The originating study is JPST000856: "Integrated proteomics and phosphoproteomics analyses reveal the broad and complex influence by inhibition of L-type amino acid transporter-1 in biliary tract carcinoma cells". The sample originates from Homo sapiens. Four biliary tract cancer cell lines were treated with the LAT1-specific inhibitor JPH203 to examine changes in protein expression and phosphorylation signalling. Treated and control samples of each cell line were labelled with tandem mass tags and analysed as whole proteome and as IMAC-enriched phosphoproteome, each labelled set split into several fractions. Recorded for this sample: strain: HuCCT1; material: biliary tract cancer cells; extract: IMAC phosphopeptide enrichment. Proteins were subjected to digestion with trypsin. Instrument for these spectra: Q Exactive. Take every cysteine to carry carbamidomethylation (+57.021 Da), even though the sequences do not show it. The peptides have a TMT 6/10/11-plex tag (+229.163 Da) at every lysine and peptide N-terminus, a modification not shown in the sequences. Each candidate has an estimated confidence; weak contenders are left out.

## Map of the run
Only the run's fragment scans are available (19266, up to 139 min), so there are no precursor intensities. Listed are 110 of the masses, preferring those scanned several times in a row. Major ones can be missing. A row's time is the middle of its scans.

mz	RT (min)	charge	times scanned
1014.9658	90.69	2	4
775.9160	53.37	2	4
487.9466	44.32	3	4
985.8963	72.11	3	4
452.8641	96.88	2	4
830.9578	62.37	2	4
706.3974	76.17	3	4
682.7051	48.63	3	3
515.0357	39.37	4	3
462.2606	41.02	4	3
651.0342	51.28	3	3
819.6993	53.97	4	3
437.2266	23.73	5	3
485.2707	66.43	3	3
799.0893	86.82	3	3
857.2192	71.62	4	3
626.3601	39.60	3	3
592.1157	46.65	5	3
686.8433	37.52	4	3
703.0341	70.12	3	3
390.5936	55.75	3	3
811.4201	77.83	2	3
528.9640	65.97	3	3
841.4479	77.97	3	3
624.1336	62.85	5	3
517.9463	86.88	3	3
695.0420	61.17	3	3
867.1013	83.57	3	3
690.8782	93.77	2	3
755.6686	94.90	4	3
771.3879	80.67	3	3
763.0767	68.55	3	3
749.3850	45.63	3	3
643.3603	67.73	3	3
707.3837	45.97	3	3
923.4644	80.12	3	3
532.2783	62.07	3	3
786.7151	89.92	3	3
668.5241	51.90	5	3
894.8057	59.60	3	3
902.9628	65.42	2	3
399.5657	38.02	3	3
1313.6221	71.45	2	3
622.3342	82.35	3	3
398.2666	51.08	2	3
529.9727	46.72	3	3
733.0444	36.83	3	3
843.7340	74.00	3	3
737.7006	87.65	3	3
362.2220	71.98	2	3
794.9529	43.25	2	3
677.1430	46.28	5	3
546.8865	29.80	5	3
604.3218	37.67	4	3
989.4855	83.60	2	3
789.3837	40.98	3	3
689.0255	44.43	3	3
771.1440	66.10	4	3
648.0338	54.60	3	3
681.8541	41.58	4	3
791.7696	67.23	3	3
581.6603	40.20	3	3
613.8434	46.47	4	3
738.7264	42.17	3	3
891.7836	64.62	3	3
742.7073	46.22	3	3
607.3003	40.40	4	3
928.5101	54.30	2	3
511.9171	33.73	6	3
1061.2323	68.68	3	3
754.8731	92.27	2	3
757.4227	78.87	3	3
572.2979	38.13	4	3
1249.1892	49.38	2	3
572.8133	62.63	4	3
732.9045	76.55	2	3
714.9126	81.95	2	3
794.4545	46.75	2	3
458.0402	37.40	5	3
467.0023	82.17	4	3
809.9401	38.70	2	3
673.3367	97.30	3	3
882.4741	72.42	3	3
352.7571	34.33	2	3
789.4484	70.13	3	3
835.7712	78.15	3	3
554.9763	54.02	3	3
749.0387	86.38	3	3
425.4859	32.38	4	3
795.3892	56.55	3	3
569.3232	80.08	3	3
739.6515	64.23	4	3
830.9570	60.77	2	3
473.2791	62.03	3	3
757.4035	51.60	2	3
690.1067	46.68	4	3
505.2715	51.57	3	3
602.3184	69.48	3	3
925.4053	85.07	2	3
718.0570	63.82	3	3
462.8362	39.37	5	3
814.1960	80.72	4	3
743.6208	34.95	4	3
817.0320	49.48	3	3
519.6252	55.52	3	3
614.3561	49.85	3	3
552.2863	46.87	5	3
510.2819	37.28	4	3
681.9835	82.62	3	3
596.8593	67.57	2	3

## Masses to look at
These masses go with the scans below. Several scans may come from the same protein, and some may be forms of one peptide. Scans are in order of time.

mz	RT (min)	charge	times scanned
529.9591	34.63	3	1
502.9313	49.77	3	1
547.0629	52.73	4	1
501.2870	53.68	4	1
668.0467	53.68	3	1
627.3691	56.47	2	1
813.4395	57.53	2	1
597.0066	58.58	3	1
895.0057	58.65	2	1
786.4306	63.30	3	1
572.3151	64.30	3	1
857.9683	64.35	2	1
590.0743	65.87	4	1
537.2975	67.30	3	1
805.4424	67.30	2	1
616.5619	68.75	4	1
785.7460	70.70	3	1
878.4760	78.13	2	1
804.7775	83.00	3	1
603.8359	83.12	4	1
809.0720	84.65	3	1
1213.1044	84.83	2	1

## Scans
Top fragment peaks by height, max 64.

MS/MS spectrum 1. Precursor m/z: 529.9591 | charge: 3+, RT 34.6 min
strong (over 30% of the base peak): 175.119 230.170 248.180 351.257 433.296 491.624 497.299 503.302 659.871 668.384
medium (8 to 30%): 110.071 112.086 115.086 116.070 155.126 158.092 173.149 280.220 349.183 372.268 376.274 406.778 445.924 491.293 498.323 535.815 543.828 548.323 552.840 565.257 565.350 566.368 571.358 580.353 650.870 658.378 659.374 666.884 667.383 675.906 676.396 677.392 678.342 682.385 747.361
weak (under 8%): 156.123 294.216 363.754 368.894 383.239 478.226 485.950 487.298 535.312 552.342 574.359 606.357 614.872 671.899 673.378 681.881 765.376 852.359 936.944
Peptide call: KRS(+79.97)ISESSR 0.99
Peak assignments:
112.086 → Imm-R-NH3
158.092 → y1-NH3+
175.119 → y1+
230.170 → intact tag
294.216 → b1++
349.183 → y3+
363.754 → b2-NH3++
372.268 → b2++
406.778 → b3-H3PO4++
478.226 → y4+
497.299 → precursor-H3PO4+++
503.302 → b4-H2O++
565.257 → y5+
571.358 → b6-H3PO4++
614.872 → b7-H3PO4++
678.342 → y6+
747.361 → y7-H3PO4+

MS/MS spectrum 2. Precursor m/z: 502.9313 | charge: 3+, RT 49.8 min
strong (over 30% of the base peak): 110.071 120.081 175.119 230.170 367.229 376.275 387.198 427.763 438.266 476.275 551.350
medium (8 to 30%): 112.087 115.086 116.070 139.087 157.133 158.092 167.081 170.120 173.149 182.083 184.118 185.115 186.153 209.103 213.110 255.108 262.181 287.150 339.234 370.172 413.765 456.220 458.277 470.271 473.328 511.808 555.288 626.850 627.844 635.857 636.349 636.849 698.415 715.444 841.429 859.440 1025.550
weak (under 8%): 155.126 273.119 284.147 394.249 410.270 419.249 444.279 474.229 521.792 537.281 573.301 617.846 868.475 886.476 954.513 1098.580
Peptide call: HAIFRVS(+79.97)PDR 0.99
Peak assignments:
110.071 → Imm-H
112.087 → Imm-R-NH3
120.081 → Imm-F
158.092 → y1-NH3+
175.119 → y1+
184.118 → b1++
230.170 → intact tag
273.119 → y2-NH3+
339.234 → a1+
367.229 → b1+
370.172 → y3-NH3+
387.198 → y3+
410.270 → a2+
419.249 → b5-NH3++
427.763 → b5++
438.266 → b2+
456.220 → y4-H3PO4+
470.271 → precursor-H3PO4+++
511.808 → b7-H3PO4++
521.792 → y9-H3PO4++
551.350 → b3+
555.288 → y5-H3PO4+
617.846 → b9-H3PO4++
698.415 → b4+

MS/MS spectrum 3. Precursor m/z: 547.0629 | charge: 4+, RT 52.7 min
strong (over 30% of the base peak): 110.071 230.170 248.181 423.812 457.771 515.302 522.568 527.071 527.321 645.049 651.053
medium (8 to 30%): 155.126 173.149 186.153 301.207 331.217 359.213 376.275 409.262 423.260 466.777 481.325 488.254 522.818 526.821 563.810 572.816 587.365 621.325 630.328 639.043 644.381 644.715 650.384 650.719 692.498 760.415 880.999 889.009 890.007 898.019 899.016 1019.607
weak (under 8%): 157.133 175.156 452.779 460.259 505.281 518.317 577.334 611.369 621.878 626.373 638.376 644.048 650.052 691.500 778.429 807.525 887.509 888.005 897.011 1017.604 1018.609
Peptide call: EEKS(+79.97)PDDLKK 0.99
Peak assignments:
230.170 → intact tag
331.217 → a1+
359.213 → b1+
376.275 → y1+
423.260 → b3++
423.812 → y3++
457.771 → b4-H3PO4++
460.259 → a2+
481.325 → y4++
488.254 → b2+
522.568 → precursor-H3PO4++++
522.818 → precursor-H3PO4++++ 13C
563.810 → b6-H3PO4++
587.365 → y6++
621.325 → b7-H3PO4++
621.878 → y7-H3PO4++

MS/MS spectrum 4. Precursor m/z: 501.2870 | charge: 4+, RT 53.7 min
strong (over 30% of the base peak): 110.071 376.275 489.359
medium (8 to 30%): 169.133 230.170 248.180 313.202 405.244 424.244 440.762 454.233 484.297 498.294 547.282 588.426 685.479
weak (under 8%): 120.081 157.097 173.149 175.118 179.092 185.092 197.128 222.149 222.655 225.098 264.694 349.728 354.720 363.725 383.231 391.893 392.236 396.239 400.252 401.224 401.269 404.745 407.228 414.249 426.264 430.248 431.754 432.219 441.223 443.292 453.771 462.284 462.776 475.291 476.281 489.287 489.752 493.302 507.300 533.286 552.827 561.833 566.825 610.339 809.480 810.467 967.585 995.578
Peptide call: GRLS(+79.97)TTPAHSPVLK 0.90; GRLST(+79.97)TPAHSPVLK 0.05
The doubt is over which residue is modified.
Peak assignments (first sequence):
110.071 → Imm-H
157.097 → internal SP-CO
169.133 → internal PV-CO
185.092 → internal SP
197.128 → internal PV
222.149 → b2++
225.098 → internal HS
230.170 → intact tag
313.202 → b4-H3PO4++
363.725 → b5-H3PO4++
376.275 → y1+
414.249 → b6-H3PO4++
426.264 → b2-NH3+
443.292 → b2+
454.233 → b6-H2O++
462.776 → b7-H3PO4++
489.359 → y2+
498.294 → b8-H3PO4++
547.282 → b8++
566.825 → b9-H3PO4++
588.426 → y3+
610.339 → b10-H3PO4++
685.479 → y4+
809.480 → y13-H3PO4++
995.578 → b8-H3PO4+

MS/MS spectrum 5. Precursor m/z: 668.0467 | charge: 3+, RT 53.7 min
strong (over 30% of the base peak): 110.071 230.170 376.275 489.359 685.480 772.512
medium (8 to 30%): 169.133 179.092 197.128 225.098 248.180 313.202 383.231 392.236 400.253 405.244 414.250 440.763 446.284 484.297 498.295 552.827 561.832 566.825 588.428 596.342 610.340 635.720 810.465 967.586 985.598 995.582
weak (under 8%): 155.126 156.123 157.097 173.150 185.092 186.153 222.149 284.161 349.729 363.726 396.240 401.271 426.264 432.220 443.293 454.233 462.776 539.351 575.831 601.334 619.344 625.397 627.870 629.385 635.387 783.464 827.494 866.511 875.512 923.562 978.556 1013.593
Same neutral mass as scan 4, in a different charge state and at about the same time. The peaks in common include scan 4's b2+, b2++, y1+, y2+, y3+ and y4+.
Peptide call: GRLS(+79.97)TTPAHSPVLK 0.95
Peak assignments:
110.071 → Imm-H
157.097 → internal SP-CO
169.133 → internal PV-CO
185.092 → internal SP
197.128 → internal PV
222.149 → b2++
225.098 → internal HS
230.170 → intact tag
284.161 → internal SPV
313.202 → b4-H3PO4++
363.726 → b5-H3PO4++
376.275 → y1+
414.250 → b6-H3PO4++
426.264 → b2-NH3+
443.293 → b2+
446.284 → y6-H2O++
454.233 → b6-H2O++
462.776 → b7-H3PO4++
489.359 → y2+
498.295 → b8-H3PO4++
539.351 → b3-NH3+
566.825 → b9-H3PO4++
588.428 → y3+
610.340 → b10-H3PO4++
625.397 → b4-H3PO4+
635.387 → precursor-H3PO4+++
635.720 → precursor-H3PO4+++ 13C
685.480 → y4+
772.512 → y5+
827.494 → b6-H3PO4+
995.582 → b8-H3PO4+

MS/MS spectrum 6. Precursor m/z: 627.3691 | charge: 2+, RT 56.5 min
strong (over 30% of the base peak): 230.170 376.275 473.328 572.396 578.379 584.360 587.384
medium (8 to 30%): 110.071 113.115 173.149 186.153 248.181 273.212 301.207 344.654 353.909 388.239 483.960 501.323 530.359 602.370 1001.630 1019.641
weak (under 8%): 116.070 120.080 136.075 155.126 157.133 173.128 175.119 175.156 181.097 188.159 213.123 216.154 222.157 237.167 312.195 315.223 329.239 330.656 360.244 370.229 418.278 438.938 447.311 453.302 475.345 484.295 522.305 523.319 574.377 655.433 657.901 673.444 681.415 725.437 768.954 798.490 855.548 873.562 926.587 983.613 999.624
Peptide call: ASIT(+79.97)PVK 0.70; ASLT(+79.97)PVK 0.30
The I/L forms fit the peaks equally well.
Peak assignments (first sequence):
230.170 → intact tag
273.212 → a1+
301.207 → b1+
360.244 → a2+
370.229 → b2-H2O+
376.275 → y1+
388.239 → b2+
473.328 → a3+
475.345 → y2+
501.323 → b3+
572.396 → y3+
578.379 → precursor-H3PO4++
584.360 → b4-H3PO4+
655.433 → y4-H3PO4+
681.415 → b5-H3PO4+
855.548 → y6-H3PO4+

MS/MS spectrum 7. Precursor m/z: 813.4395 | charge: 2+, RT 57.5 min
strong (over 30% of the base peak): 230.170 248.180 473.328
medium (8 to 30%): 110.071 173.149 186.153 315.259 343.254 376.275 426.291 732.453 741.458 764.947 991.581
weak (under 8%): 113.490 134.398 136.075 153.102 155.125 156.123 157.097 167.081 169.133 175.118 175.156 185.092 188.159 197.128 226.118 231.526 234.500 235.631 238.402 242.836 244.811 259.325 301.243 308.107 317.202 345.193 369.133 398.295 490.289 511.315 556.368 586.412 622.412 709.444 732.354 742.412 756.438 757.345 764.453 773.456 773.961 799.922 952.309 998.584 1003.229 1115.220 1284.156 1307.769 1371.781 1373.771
Peptide call: LM(+15.99)PVSAQT(+79.97)PK 0.65; LM(+15.99)PVS(+79.97)AQTPK 0.35
The doubt is over which residue is modified.
Peak assignments (first sequence):
230.170 → intact tag
315.259 → a1+
343.254 → b1+
376.275 → y1+
426.291 → b2-CH4SO+
473.328 → y2+
490.289 → b2+
556.368 → y3-H3PO4+
622.412 → b4-CH4SO+
709.444 → b5-CH4SO+
764.453 → precursor-H3PO4++

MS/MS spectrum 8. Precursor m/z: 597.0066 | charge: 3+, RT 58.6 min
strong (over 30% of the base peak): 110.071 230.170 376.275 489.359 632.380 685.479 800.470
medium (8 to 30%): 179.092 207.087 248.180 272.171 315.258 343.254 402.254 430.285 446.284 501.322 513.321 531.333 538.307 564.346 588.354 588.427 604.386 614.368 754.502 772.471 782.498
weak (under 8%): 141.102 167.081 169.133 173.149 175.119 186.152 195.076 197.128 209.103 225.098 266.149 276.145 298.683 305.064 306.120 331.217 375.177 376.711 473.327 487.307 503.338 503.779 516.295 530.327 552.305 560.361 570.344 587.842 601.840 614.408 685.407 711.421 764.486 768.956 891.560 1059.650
Compared with scan 5, this peptide measures about 213.12 Da lighter. Shared peaks include scan 5's y1+, y2+, y3+ and y4+.
Peptide call: LSTTPAHS(+79.97)PVLK 0.99
Peak assignments:
110.071 → Imm-H
169.133 → internal PV-CO
197.128 → internal PV
209.103 → internal AH
230.170 → intact tag
305.064 → internal HS(+79.97)
315.258 → a1+
343.254 → b1+
376.275 → y1+
430.285 → b2+
446.284 → y6-H3PO4++
489.359 → y2+
503.338 → a3+
503.779 → b8-H3PO4++
513.321 → b3-H2O+
530.327 → y8-H3PO4++
531.333 → b3+
552.305 → b9-H3PO4++
564.346 → precursor-H3PO4+++
588.427 → y3+
601.840 → b10-H3PO4++
604.386 → a4+
614.368 → b4-H2O+
632.380 → b4+
685.479 → y4+
711.421 → b5-H2O+
754.502 → y5-H3PO4+
772.471 → a6+
800.470 → b6+
891.560 → y6-H3PO4+
1059.650 → y8-H3PO4+

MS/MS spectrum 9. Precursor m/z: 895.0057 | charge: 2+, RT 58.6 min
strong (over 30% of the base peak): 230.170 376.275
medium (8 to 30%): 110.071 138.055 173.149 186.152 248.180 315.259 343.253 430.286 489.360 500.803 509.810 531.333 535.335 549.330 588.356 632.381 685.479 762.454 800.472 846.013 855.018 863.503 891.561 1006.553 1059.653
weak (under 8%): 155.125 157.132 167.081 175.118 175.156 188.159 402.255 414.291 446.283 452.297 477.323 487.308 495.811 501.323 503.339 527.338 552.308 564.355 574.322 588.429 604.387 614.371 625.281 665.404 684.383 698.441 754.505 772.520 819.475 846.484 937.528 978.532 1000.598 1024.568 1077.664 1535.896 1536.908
The same neutral mass as scan 8, in a different charge state and at about the same time. Shared peaks include that scan's b2+, b3+, b4+, b6+, y1+, y2+, y3+ and y4+.
Peptide call: LSTTPAHS(+79.97)PVLK 0.99
Peak assignments:
110.071 → Imm-H
230.170 → intact tag
315.259 → a1+
343.253 → b1+
376.275 → y1+
430.286 → b2+
446.283 → y6-H3PO4++
489.360 → y2+
503.339 → a3+
531.333 → b3+
552.308 → b9-H3PO4++
588.429 → y3+
604.387 → a4+
614.371 → b4-H2O+
632.381 → b4+
685.479 → y4+
754.505 → y5-H3PO4+
800.472 → b6+
846.013 → precursor-H3PO4++
891.561 → y6-H3PO4+
937.528 → b7+
1006.553 → b8-H3PO4+
1059.653 → y8-H3PO4+

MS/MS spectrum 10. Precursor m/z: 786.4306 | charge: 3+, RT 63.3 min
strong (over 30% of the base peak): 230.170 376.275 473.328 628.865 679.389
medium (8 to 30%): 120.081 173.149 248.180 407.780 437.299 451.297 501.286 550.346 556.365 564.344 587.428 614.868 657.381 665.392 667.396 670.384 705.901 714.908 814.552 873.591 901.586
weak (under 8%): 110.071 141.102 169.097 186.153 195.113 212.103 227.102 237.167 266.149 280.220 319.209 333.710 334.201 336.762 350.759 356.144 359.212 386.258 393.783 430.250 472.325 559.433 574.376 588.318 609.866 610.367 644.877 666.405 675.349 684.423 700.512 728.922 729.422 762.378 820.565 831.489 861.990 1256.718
Peptide call: KLNSPEETAFQT(+79.97)PK 0.95
Peak assignments:
120.081 → Imm-F
227.102 → internal PE
230.170 → intact tag
237.167 → y2++
350.759 → b2++
356.144 → internal PEE
376.275 → y1+
407.780 → b3++
451.297 → b4++
473.328 → y2+
556.365 → y3-H3PO4+
559.433 → a1+
564.344 → b6++
587.428 → b1+
628.865 → b7++
670.384 → b8-H2O++
679.389 → b8++
684.423 → y4-H3PO4+
700.512 → b2+
705.901 → b9-H2O++
714.908 → b9++
814.552 → b3+
831.489 → y5-H3PO4+
873.591 → a4+
901.586 → b4+
1256.718 → b7+

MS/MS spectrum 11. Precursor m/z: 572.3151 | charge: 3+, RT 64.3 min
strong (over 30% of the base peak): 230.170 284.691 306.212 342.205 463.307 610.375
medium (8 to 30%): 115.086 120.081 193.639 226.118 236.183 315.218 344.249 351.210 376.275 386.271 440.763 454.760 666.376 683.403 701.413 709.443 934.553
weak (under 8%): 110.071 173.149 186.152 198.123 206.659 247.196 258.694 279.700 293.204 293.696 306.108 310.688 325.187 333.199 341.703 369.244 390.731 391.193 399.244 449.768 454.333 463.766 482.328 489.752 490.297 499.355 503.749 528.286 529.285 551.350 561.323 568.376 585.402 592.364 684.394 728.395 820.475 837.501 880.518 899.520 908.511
Peptide call: RIS(+79.97)DPQVFSK 0.99
Peak assignments:
120.081 → Imm-F
193.639 → b1++
198.123 → internal PQ-CO
226.118 → internal PQ
230.170 → intact tag
284.691 → b3-H3PO4++
325.187 → internal PQV
342.205 → b4-H3PO4++
376.275 → y1+
386.271 → b1+
390.731 → b5-H3PO4++
391.193 → b4++
454.760 → b6-H3PO4++
463.307 → y2+
482.328 → b2-NH3+
499.355 → b2+
503.749 → b6++
568.376 → b3-H3PO4+
592.364 → y3-H2O+
610.375 → y3+
683.403 → b4-H3PO4+
709.443 → y4+
820.475 → y5-NH3+
837.501 → y5+
908.511 → b6-H3PO4+
934.553 → y6+

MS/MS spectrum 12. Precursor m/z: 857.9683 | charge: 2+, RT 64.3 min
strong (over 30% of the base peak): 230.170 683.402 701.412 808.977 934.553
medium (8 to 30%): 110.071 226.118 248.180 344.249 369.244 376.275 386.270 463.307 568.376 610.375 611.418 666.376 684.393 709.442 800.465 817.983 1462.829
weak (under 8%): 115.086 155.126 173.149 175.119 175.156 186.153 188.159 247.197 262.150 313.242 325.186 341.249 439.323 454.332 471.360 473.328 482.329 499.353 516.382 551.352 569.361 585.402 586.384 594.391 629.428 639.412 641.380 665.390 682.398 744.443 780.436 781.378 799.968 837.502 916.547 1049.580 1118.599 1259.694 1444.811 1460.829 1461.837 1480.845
The same neutral mass as scan 11, at another charge and at about the same time. Recurring here: that scan's b1+, b2+, y1+, y2+, y3+, y4+, y5+ and y6+.
Peptide call: RIS(+79.97)DPQVFSK 0.99
Peak assignments:
226.118 → internal PQ
230.170 → intact tag
325.186 → internal PQV
376.275 → y1+
386.270 → b1+
463.307 → y2+
471.360 → a2+
482.329 → b2-NH3+
499.353 → b2+
568.376 → b3-H3PO4+
610.375 → y3+
683.402 → b4-H3PO4+
709.442 → y4+
781.378 → b4+
808.977 → precursor-H3PO4++
837.502 → y5+
916.547 → y6-H2O+
934.553 → y6+
1049.580 → y7+
1118.599 → y8-H3PO4+

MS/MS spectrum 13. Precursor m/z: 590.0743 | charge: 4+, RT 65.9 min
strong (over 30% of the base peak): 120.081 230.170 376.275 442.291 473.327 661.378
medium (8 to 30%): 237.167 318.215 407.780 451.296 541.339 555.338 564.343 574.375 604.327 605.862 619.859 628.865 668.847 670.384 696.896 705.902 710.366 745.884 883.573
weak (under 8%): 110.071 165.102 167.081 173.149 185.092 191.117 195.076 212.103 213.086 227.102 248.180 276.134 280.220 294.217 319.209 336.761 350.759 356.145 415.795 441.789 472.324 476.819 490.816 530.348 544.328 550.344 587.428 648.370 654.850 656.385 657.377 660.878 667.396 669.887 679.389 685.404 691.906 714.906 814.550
The same neutral mass as scan 10, at another charge, but 3 min later. A modification may sit on another residue here, which would move the fragments between the two sites. The peaks in common include scan 10's b1+, b2++, b3+, b3++, y1+, y2+ and y2++.
Peptide call: KLNS(+79.97)PEETAFQTPK 0.99
Peak assignments:
120.081 → Imm-F
227.102 → internal PE
230.170 → intact tag
237.167 → y2++
276.134 → internal FQ
294.217 → b1++
350.759 → b2++
356.145 → internal PEE
376.275 → y1+
407.780 → b3++
442.291 → b4-H3PO4++
473.327 → y2+
490.816 → b5-H3PO4++
555.338 → b6-H3PO4++
574.375 → y3+
587.428 → b1+
604.327 → b6++
619.859 → b7-H3PO4++
668.847 → b7++
670.384 → b8-H3PO4++
685.404 → y4-NH3+
705.902 → b9-H3PO4++
710.366 → b8-H2O++
745.884 → b9-H2O++
814.550 → b3+
883.573 → b4-H3PO4+

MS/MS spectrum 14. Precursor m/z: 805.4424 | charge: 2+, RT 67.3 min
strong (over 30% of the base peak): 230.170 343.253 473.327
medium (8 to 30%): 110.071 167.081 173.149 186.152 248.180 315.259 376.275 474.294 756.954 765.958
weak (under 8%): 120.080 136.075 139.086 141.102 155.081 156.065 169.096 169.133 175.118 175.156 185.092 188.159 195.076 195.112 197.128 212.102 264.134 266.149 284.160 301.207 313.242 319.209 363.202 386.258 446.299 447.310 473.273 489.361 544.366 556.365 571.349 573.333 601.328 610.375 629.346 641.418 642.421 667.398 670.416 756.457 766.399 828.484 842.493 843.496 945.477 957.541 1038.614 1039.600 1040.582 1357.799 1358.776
Peptide call: LMPVSAQT(+79.97)PK 0.99
Peak assignments:
230.170 → intact tag
266.149 → internal PVS-H2O
284.160 → internal PVS
315.259 → a1+
343.253 → b1+
376.275 → y1+
446.299 → a2+
473.327 → y2+
474.294 → b2+
556.365 → y3-H3PO4+
571.349 → b3+
642.421 → a4+
670.416 → b4+
756.457 → precursor-H3PO4++
828.484 → b6+
842.493 → y6-H3PO4+
1038.614 → y8-H3PO4+

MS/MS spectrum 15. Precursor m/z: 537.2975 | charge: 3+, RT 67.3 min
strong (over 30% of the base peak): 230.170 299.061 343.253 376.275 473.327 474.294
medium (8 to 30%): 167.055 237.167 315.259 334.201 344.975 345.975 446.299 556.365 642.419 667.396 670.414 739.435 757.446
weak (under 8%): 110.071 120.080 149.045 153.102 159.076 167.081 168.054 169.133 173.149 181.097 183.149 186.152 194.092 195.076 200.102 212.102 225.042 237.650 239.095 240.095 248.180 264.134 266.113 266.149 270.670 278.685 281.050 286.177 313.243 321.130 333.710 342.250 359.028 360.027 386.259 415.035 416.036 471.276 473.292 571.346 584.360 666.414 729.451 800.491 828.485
Same neutral mass as scan 14, in a different charge state and at about the same time. Recurring here: that scan's b1+, b2+, b3+, b4+, b6+, y1+ and y2+.
Peptide call: LMPVSAQT(+79.97)PK 0.99
Peak assignments:
159.076 → internal SA
200.102 → internal AQ
230.170 → intact tag
237.167 → y2++
278.685 → y3-H3PO4++
315.259 → a1+
343.253 → b1+
376.275 → y1+
446.299 → a2+
473.327 → y2+
474.294 → b2+
556.365 → y3-H3PO4+
571.346 → b3+
642.419 → a4+
670.414 → b4+
729.451 → a5+
739.435 → b5-H2O+
757.446 → b5+
800.491 → a6+
828.485 → b6+

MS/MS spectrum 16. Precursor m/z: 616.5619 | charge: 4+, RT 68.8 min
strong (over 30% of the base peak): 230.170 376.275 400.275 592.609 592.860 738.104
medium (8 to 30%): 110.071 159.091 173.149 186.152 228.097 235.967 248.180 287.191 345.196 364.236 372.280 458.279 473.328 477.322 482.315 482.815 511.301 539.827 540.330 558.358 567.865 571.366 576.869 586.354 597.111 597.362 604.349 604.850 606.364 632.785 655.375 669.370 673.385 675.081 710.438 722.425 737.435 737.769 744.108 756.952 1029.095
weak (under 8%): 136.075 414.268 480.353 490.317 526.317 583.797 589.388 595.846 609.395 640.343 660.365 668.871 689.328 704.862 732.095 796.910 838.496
Peptide call: GLWSTDS(+79.97)AEEDKETK 0.70; GLWST(+79.97)DSAEEDKETK 0.20; GLWS(+79.97)TDSAEEDKETK 0.05
The doubt is over which residue is modified.
Peak assignments (first sequence):
159.091 → Imm-W
230.170 → intact tag
287.191 → b1+
372.280 → a2+
376.275 → y1+
400.275 → b2+
477.322 → y2+
482.315 → y4++
482.815 → y4++ 13C
539.827 → y5++
558.358 → a3+
586.354 → b3+
604.349 → y6++
604.850 → y6++ 13C
606.364 → y3+
655.375 → b4-H2O+
668.871 → y7++
673.385 → b4+

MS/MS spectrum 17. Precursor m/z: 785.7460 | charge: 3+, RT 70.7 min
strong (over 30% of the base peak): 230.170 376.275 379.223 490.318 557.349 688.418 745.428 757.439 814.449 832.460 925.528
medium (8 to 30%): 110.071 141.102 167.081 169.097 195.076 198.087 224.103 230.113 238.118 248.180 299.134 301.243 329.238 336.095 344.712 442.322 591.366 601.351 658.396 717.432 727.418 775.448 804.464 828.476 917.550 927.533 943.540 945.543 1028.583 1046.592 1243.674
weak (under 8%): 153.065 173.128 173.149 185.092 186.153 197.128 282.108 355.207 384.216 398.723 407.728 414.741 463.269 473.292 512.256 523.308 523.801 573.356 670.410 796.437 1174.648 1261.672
Peptide call: VLDTSSLTQSAPAS(+79.97)PTNK 0.99
Peak assignments:
141.102 → internal AP-CO
169.097 → internal AP
230.113 → internal TQ
230.170 → intact tag
301.243 → a1+
329.238 → b1+
336.095 → internal PAS(+79.97)
344.712 → y4++
376.275 → y1+
379.223 → y5-H3PO4++
414.741 → y6-H3PO4++
442.322 → b2+
463.269 → y7-H3PO4++
473.292 → y2-NH3+
490.318 → y2+
512.256 → y7++
557.349 → b3+
573.356 → y3-H2O+
591.366 → y3+
658.396 → b4+
670.410 → y4-H2O+
688.418 → y4+
717.432 → a5+
727.418 → b5-H2O+
745.428 → b5+
757.439 → y5-H3PO4+
804.464 → a6+
814.449 → b6-H2O+
828.476 → y6-H3PO4+
832.460 → b6+
917.550 → a7+
925.528 → y7-H3PO4+
927.533 → b7-H2O+
945.543 → b7+
1028.583 → b8-H2O+
1046.592 → b8+
1174.648 → b9+
1243.674 → b10-H2O+
1261.672 → b10+

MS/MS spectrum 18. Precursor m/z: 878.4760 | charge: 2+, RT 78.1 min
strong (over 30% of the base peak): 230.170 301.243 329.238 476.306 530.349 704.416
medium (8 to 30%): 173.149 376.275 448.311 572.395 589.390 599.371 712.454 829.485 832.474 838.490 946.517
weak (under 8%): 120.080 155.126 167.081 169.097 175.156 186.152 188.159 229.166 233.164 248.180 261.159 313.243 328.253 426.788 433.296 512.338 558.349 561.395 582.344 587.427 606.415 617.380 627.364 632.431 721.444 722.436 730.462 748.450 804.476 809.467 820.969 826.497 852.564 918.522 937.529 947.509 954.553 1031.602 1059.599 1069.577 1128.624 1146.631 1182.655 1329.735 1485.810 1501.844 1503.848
Peptide call: VFIDQNLS(+79.97)PGK 0.99
Peak assignments:
120.080 → Imm-F
230.170 → intact tag
233.164 → internal FI-CO
261.159 → internal FI
301.243 → a1+
329.238 → b1+
376.275 → y1+
433.296 → y2+
448.311 → a2+
476.306 → b2+
512.338 → y3-H2O+
530.349 → y3+
561.395 → a3+
589.390 → b3+
599.371 → y4-H3PO4+
704.416 → b4+
712.454 → y5-H3PO4+
804.476 → a5+
826.497 → y6-H3PO4+
829.485 → precursor-H3PO4++
832.474 → b5+
918.522 → a6+
946.517 → b6+
954.553 → y7-H3PO4+
1031.602 → a7+
1059.599 → b7+
1069.577 → y8-H3PO4+
1128.624 → b8-H3PO4+
1182.655 → y9-H3PO4+
1329.735 → y10-H3PO4+

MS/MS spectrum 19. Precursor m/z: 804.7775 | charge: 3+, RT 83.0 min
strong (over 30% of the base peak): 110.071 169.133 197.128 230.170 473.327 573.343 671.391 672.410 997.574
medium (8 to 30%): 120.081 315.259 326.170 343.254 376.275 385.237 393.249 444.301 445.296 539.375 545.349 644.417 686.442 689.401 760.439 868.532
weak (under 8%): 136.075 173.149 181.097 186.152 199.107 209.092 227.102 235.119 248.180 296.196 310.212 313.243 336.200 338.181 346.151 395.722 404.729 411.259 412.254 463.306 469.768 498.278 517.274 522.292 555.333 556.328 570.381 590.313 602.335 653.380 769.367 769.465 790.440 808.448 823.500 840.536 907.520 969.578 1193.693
Peptide call: LTEVPVEPVLTVHPES(+79.97)K 0.99
Peak assignments:
110.071 → Imm-H
169.133 → internal VP-CO
197.128 → internal VP
199.107 → internal EP-CO
209.092 → internal EP-H2O
227.102 → internal EP
230.170 → intact tag
235.119 → internal HP
296.196 → internal VPV
310.212 → internal PVL
315.259 → a1+
326.170 → internal EVP
336.200 → y4-H3PO4++
338.181 → internal TVH
343.254 → b1+
376.275 → y1+
404.729 → y5-H3PO4++
411.259 → internal PVLT
444.301 → b2+
445.296 → y2-H3PO4+
522.292 → internal PVEPV
545.349 → a3+
555.333 → b3-H2O+
573.343 → b3+
644.417 → a4+
671.391 → y4-H3PO4+
672.410 → b4+
769.367 → y4+
769.465 → b5+
808.448 → y5-H3PO4+
840.536 → a6+
868.532 → b6+
907.520 → y6-H3PO4+
969.578 → a7+
997.574 → b7+
1193.693 → b9+

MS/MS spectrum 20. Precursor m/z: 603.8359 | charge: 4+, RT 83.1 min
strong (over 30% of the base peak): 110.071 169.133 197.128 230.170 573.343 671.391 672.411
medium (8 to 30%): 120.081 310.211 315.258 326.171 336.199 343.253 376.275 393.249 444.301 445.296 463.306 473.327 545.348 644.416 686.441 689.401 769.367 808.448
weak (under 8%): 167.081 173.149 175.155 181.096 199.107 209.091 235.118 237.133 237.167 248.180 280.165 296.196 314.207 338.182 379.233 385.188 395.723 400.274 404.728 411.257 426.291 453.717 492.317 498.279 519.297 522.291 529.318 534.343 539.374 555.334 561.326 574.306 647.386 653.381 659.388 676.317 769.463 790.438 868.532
The same neutral mass as scan 19, in a different charge state and at about the same time. The peaks in common include scan 19's b1+, b2+, b3+, b4+, b5+, b6+, y1+ and y4+.
Peptide call: LTEVPVEPVLTVHPES(+79.97)K 0.99
Peak assignments:
110.071 → Imm-H
169.133 → internal VP-CO
197.128 → internal VP
230.170 → intact tag
235.118 → internal HP
237.133 → internal VH
296.196 → internal VPV
310.211 → internal PVL
314.207 → internal VLT
315.258 → a1+
326.171 → internal EVP
336.199 → y4-H3PO4++
338.182 → internal TVH
343.253 → b1+
376.275 → y1+
385.188 → y4++
404.728 → y5-H3PO4++
411.257 → internal PVLT
426.291 → b2-H2O+
444.301 → b2+
445.296 → y2-H3PO4+
453.717 → y5++
522.291 → internal PVEPV
545.348 → a3+
555.334 → b3-H2O+
561.326 → y8-H3PO4++
573.343 → b3+
644.416 → a4+
647.386 → internal PVLTVH
659.388 → y10-H3PO4++
671.391 → y4-H3PO4+
672.411 → b4+
769.367 → y4+
769.463 → b5+
808.448 → y5-H3PO4+
868.532 → b6+

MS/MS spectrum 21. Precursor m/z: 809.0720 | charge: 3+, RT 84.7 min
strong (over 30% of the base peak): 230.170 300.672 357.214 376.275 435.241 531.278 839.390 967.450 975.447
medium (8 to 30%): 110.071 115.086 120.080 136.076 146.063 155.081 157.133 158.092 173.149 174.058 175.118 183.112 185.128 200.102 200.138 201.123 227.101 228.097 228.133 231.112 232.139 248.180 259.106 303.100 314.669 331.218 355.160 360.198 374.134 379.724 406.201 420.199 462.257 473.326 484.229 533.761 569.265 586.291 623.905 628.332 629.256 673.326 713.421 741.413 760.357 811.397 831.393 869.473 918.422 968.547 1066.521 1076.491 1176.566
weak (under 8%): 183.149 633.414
Peptide call: TMS(+79.97)PIQVLAVTGSASSPEQGR 0.99
Peak assignments:
158.092 → y1-NH3+
175.118 → y1+
230.170 → intact tag
232.139 → y2+
331.218 → b1+
355.160 → internal PEQ
360.198 → y3+
462.257 → b2+
531.278 → b3-H3PO4+
569.265 → y5-NH3+
586.291 → y5+
628.332 → b4-H3PO4+
629.256 → b3+
673.326 → y6+
741.413 → b5-H3PO4+
760.357 → y7+
811.397 → a5+
831.393 → y8+
839.390 → b5+
869.473 → b6-H3PO4+
918.422 → y9+
967.450 → b6+
968.547 → b7-H3PO4+
975.447 → y10+
1066.521 → b7+
1076.491 → y11+

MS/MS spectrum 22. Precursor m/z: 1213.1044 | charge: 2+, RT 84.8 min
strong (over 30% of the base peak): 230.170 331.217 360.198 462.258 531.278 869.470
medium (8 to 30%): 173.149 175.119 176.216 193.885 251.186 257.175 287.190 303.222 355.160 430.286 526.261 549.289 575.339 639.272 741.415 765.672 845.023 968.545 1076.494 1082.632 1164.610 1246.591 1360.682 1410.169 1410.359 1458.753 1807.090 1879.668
The same neutral mass as scan 21, in a different charge state and at about the same time. Shared peaks include scan 21's b1+, b2+, y1+, y3+ and y11+.
Peptide call: TMS(+79.97)PIQVLAVTGSASSPEQGR 0.99
Peak assignments:
175.119 → y1+
230.170 → intact tag
303.222 → a1+
331.217 → b1+
355.160 → internal PEQ
360.198 → y3+
462.258 → b2+
531.278 → b3-H3PO4+
741.415 → b5-H3PO4+
869.470 → b6-H3PO4+
968.545 → b7-H3PO4+
1076.494 → y11+
1246.591 → y13+
1458.753 → y15+

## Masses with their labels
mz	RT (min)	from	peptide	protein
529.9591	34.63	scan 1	KRS(+79.97)ISESSR	PNN
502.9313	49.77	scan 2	HAIFRVS(+79.97)PDR	FILIP1L
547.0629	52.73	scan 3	EEKS(+79.97)PDDLKK	MPHOSPH8
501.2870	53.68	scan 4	GRLS(+79.97)TTPAHSPVLK (site uncertain)	AMOTL1
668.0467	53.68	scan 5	GRLS(+79.97)TTPAHSPVLK	AMOTL1
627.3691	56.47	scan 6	ASIT(+79.97)PVK (I or L uncertain)	FILIP1L (or a close relative)
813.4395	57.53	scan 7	LM(+15.99)PVSAQT(+79.97)PK (site uncertain)	MPHOSPH8
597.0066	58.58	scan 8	LSTTPAHS(+79.97)PVLK	AMOTL1
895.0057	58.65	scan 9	LSTTPAHS(+79.97)PVLK	AMOTL1
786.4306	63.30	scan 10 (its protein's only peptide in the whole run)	KLNSPEETAFQT(+79.97)PK	NDC1 (rests on one peptide)
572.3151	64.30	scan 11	RIS(+79.97)DPQVFSK	FILIP1L
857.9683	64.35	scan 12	RIS(+79.97)DPQVFSK	FILIP1L
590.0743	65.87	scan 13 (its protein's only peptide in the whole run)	KLNS(+79.97)PEETAFQTPK	NDC1 (rests on one peptide)
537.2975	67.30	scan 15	LMPVSAQT(+79.97)PK	MPHOSPH8
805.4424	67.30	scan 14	LMPVSAQT(+79.97)PK	MPHOSPH8
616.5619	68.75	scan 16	GLWSTDS(+79.97)AEEDKETK (site uncertain)	MPHOSPH8
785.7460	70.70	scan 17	VLDTSSLTQSAPAS(+79.97)PTNK	RPTOR
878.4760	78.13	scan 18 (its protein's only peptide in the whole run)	VFIDQNLS(+79.97)PGK	TFDP1 (rests on one peptide)
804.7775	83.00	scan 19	LTEVPVEPVLTVHPES(+79.97)K	PNN
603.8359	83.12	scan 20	LTEVPVEPVLTVHPES(+79.97)K	PNN
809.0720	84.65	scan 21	TMS(+79.97)PIQVLAVTGSASSPEQGR	FILIP1L
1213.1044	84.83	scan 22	TMS(+79.97)PIQVLAVTGSASSPEQGR	FILIP1L

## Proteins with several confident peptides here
- Scans 1, 19 and 20: 2 peptides of Pinin (PNN, Q9H307). These scans cover residues 537-553 and 688-696 of its 717 residues.
- Scans 2, 6, 11, 12, 21 and 22: 4 peptides of Filamin A-interacting protein 1-like (FILIP1L, Q4L180). These scans cover residues 789-798, 952-958, 998-1018 and 1029-1038 of its 1135 residues. 1 of the peptides could also come from a close relative.
- Scans 3, 7, 14, 15 and 16: 3 peptides of M-phase phosphoprotein 8 (MPHOSPH8, Q99549). These scans cover residues 161-170, 378-387 and 397-411 of its 860 residues.
- Scans 4, 5, 8 and 9: 2 peptides of Angiomotin-like protein 1 (AMOTL1, Q8IY63). These scans cover residues 897-910 of its 956 residues.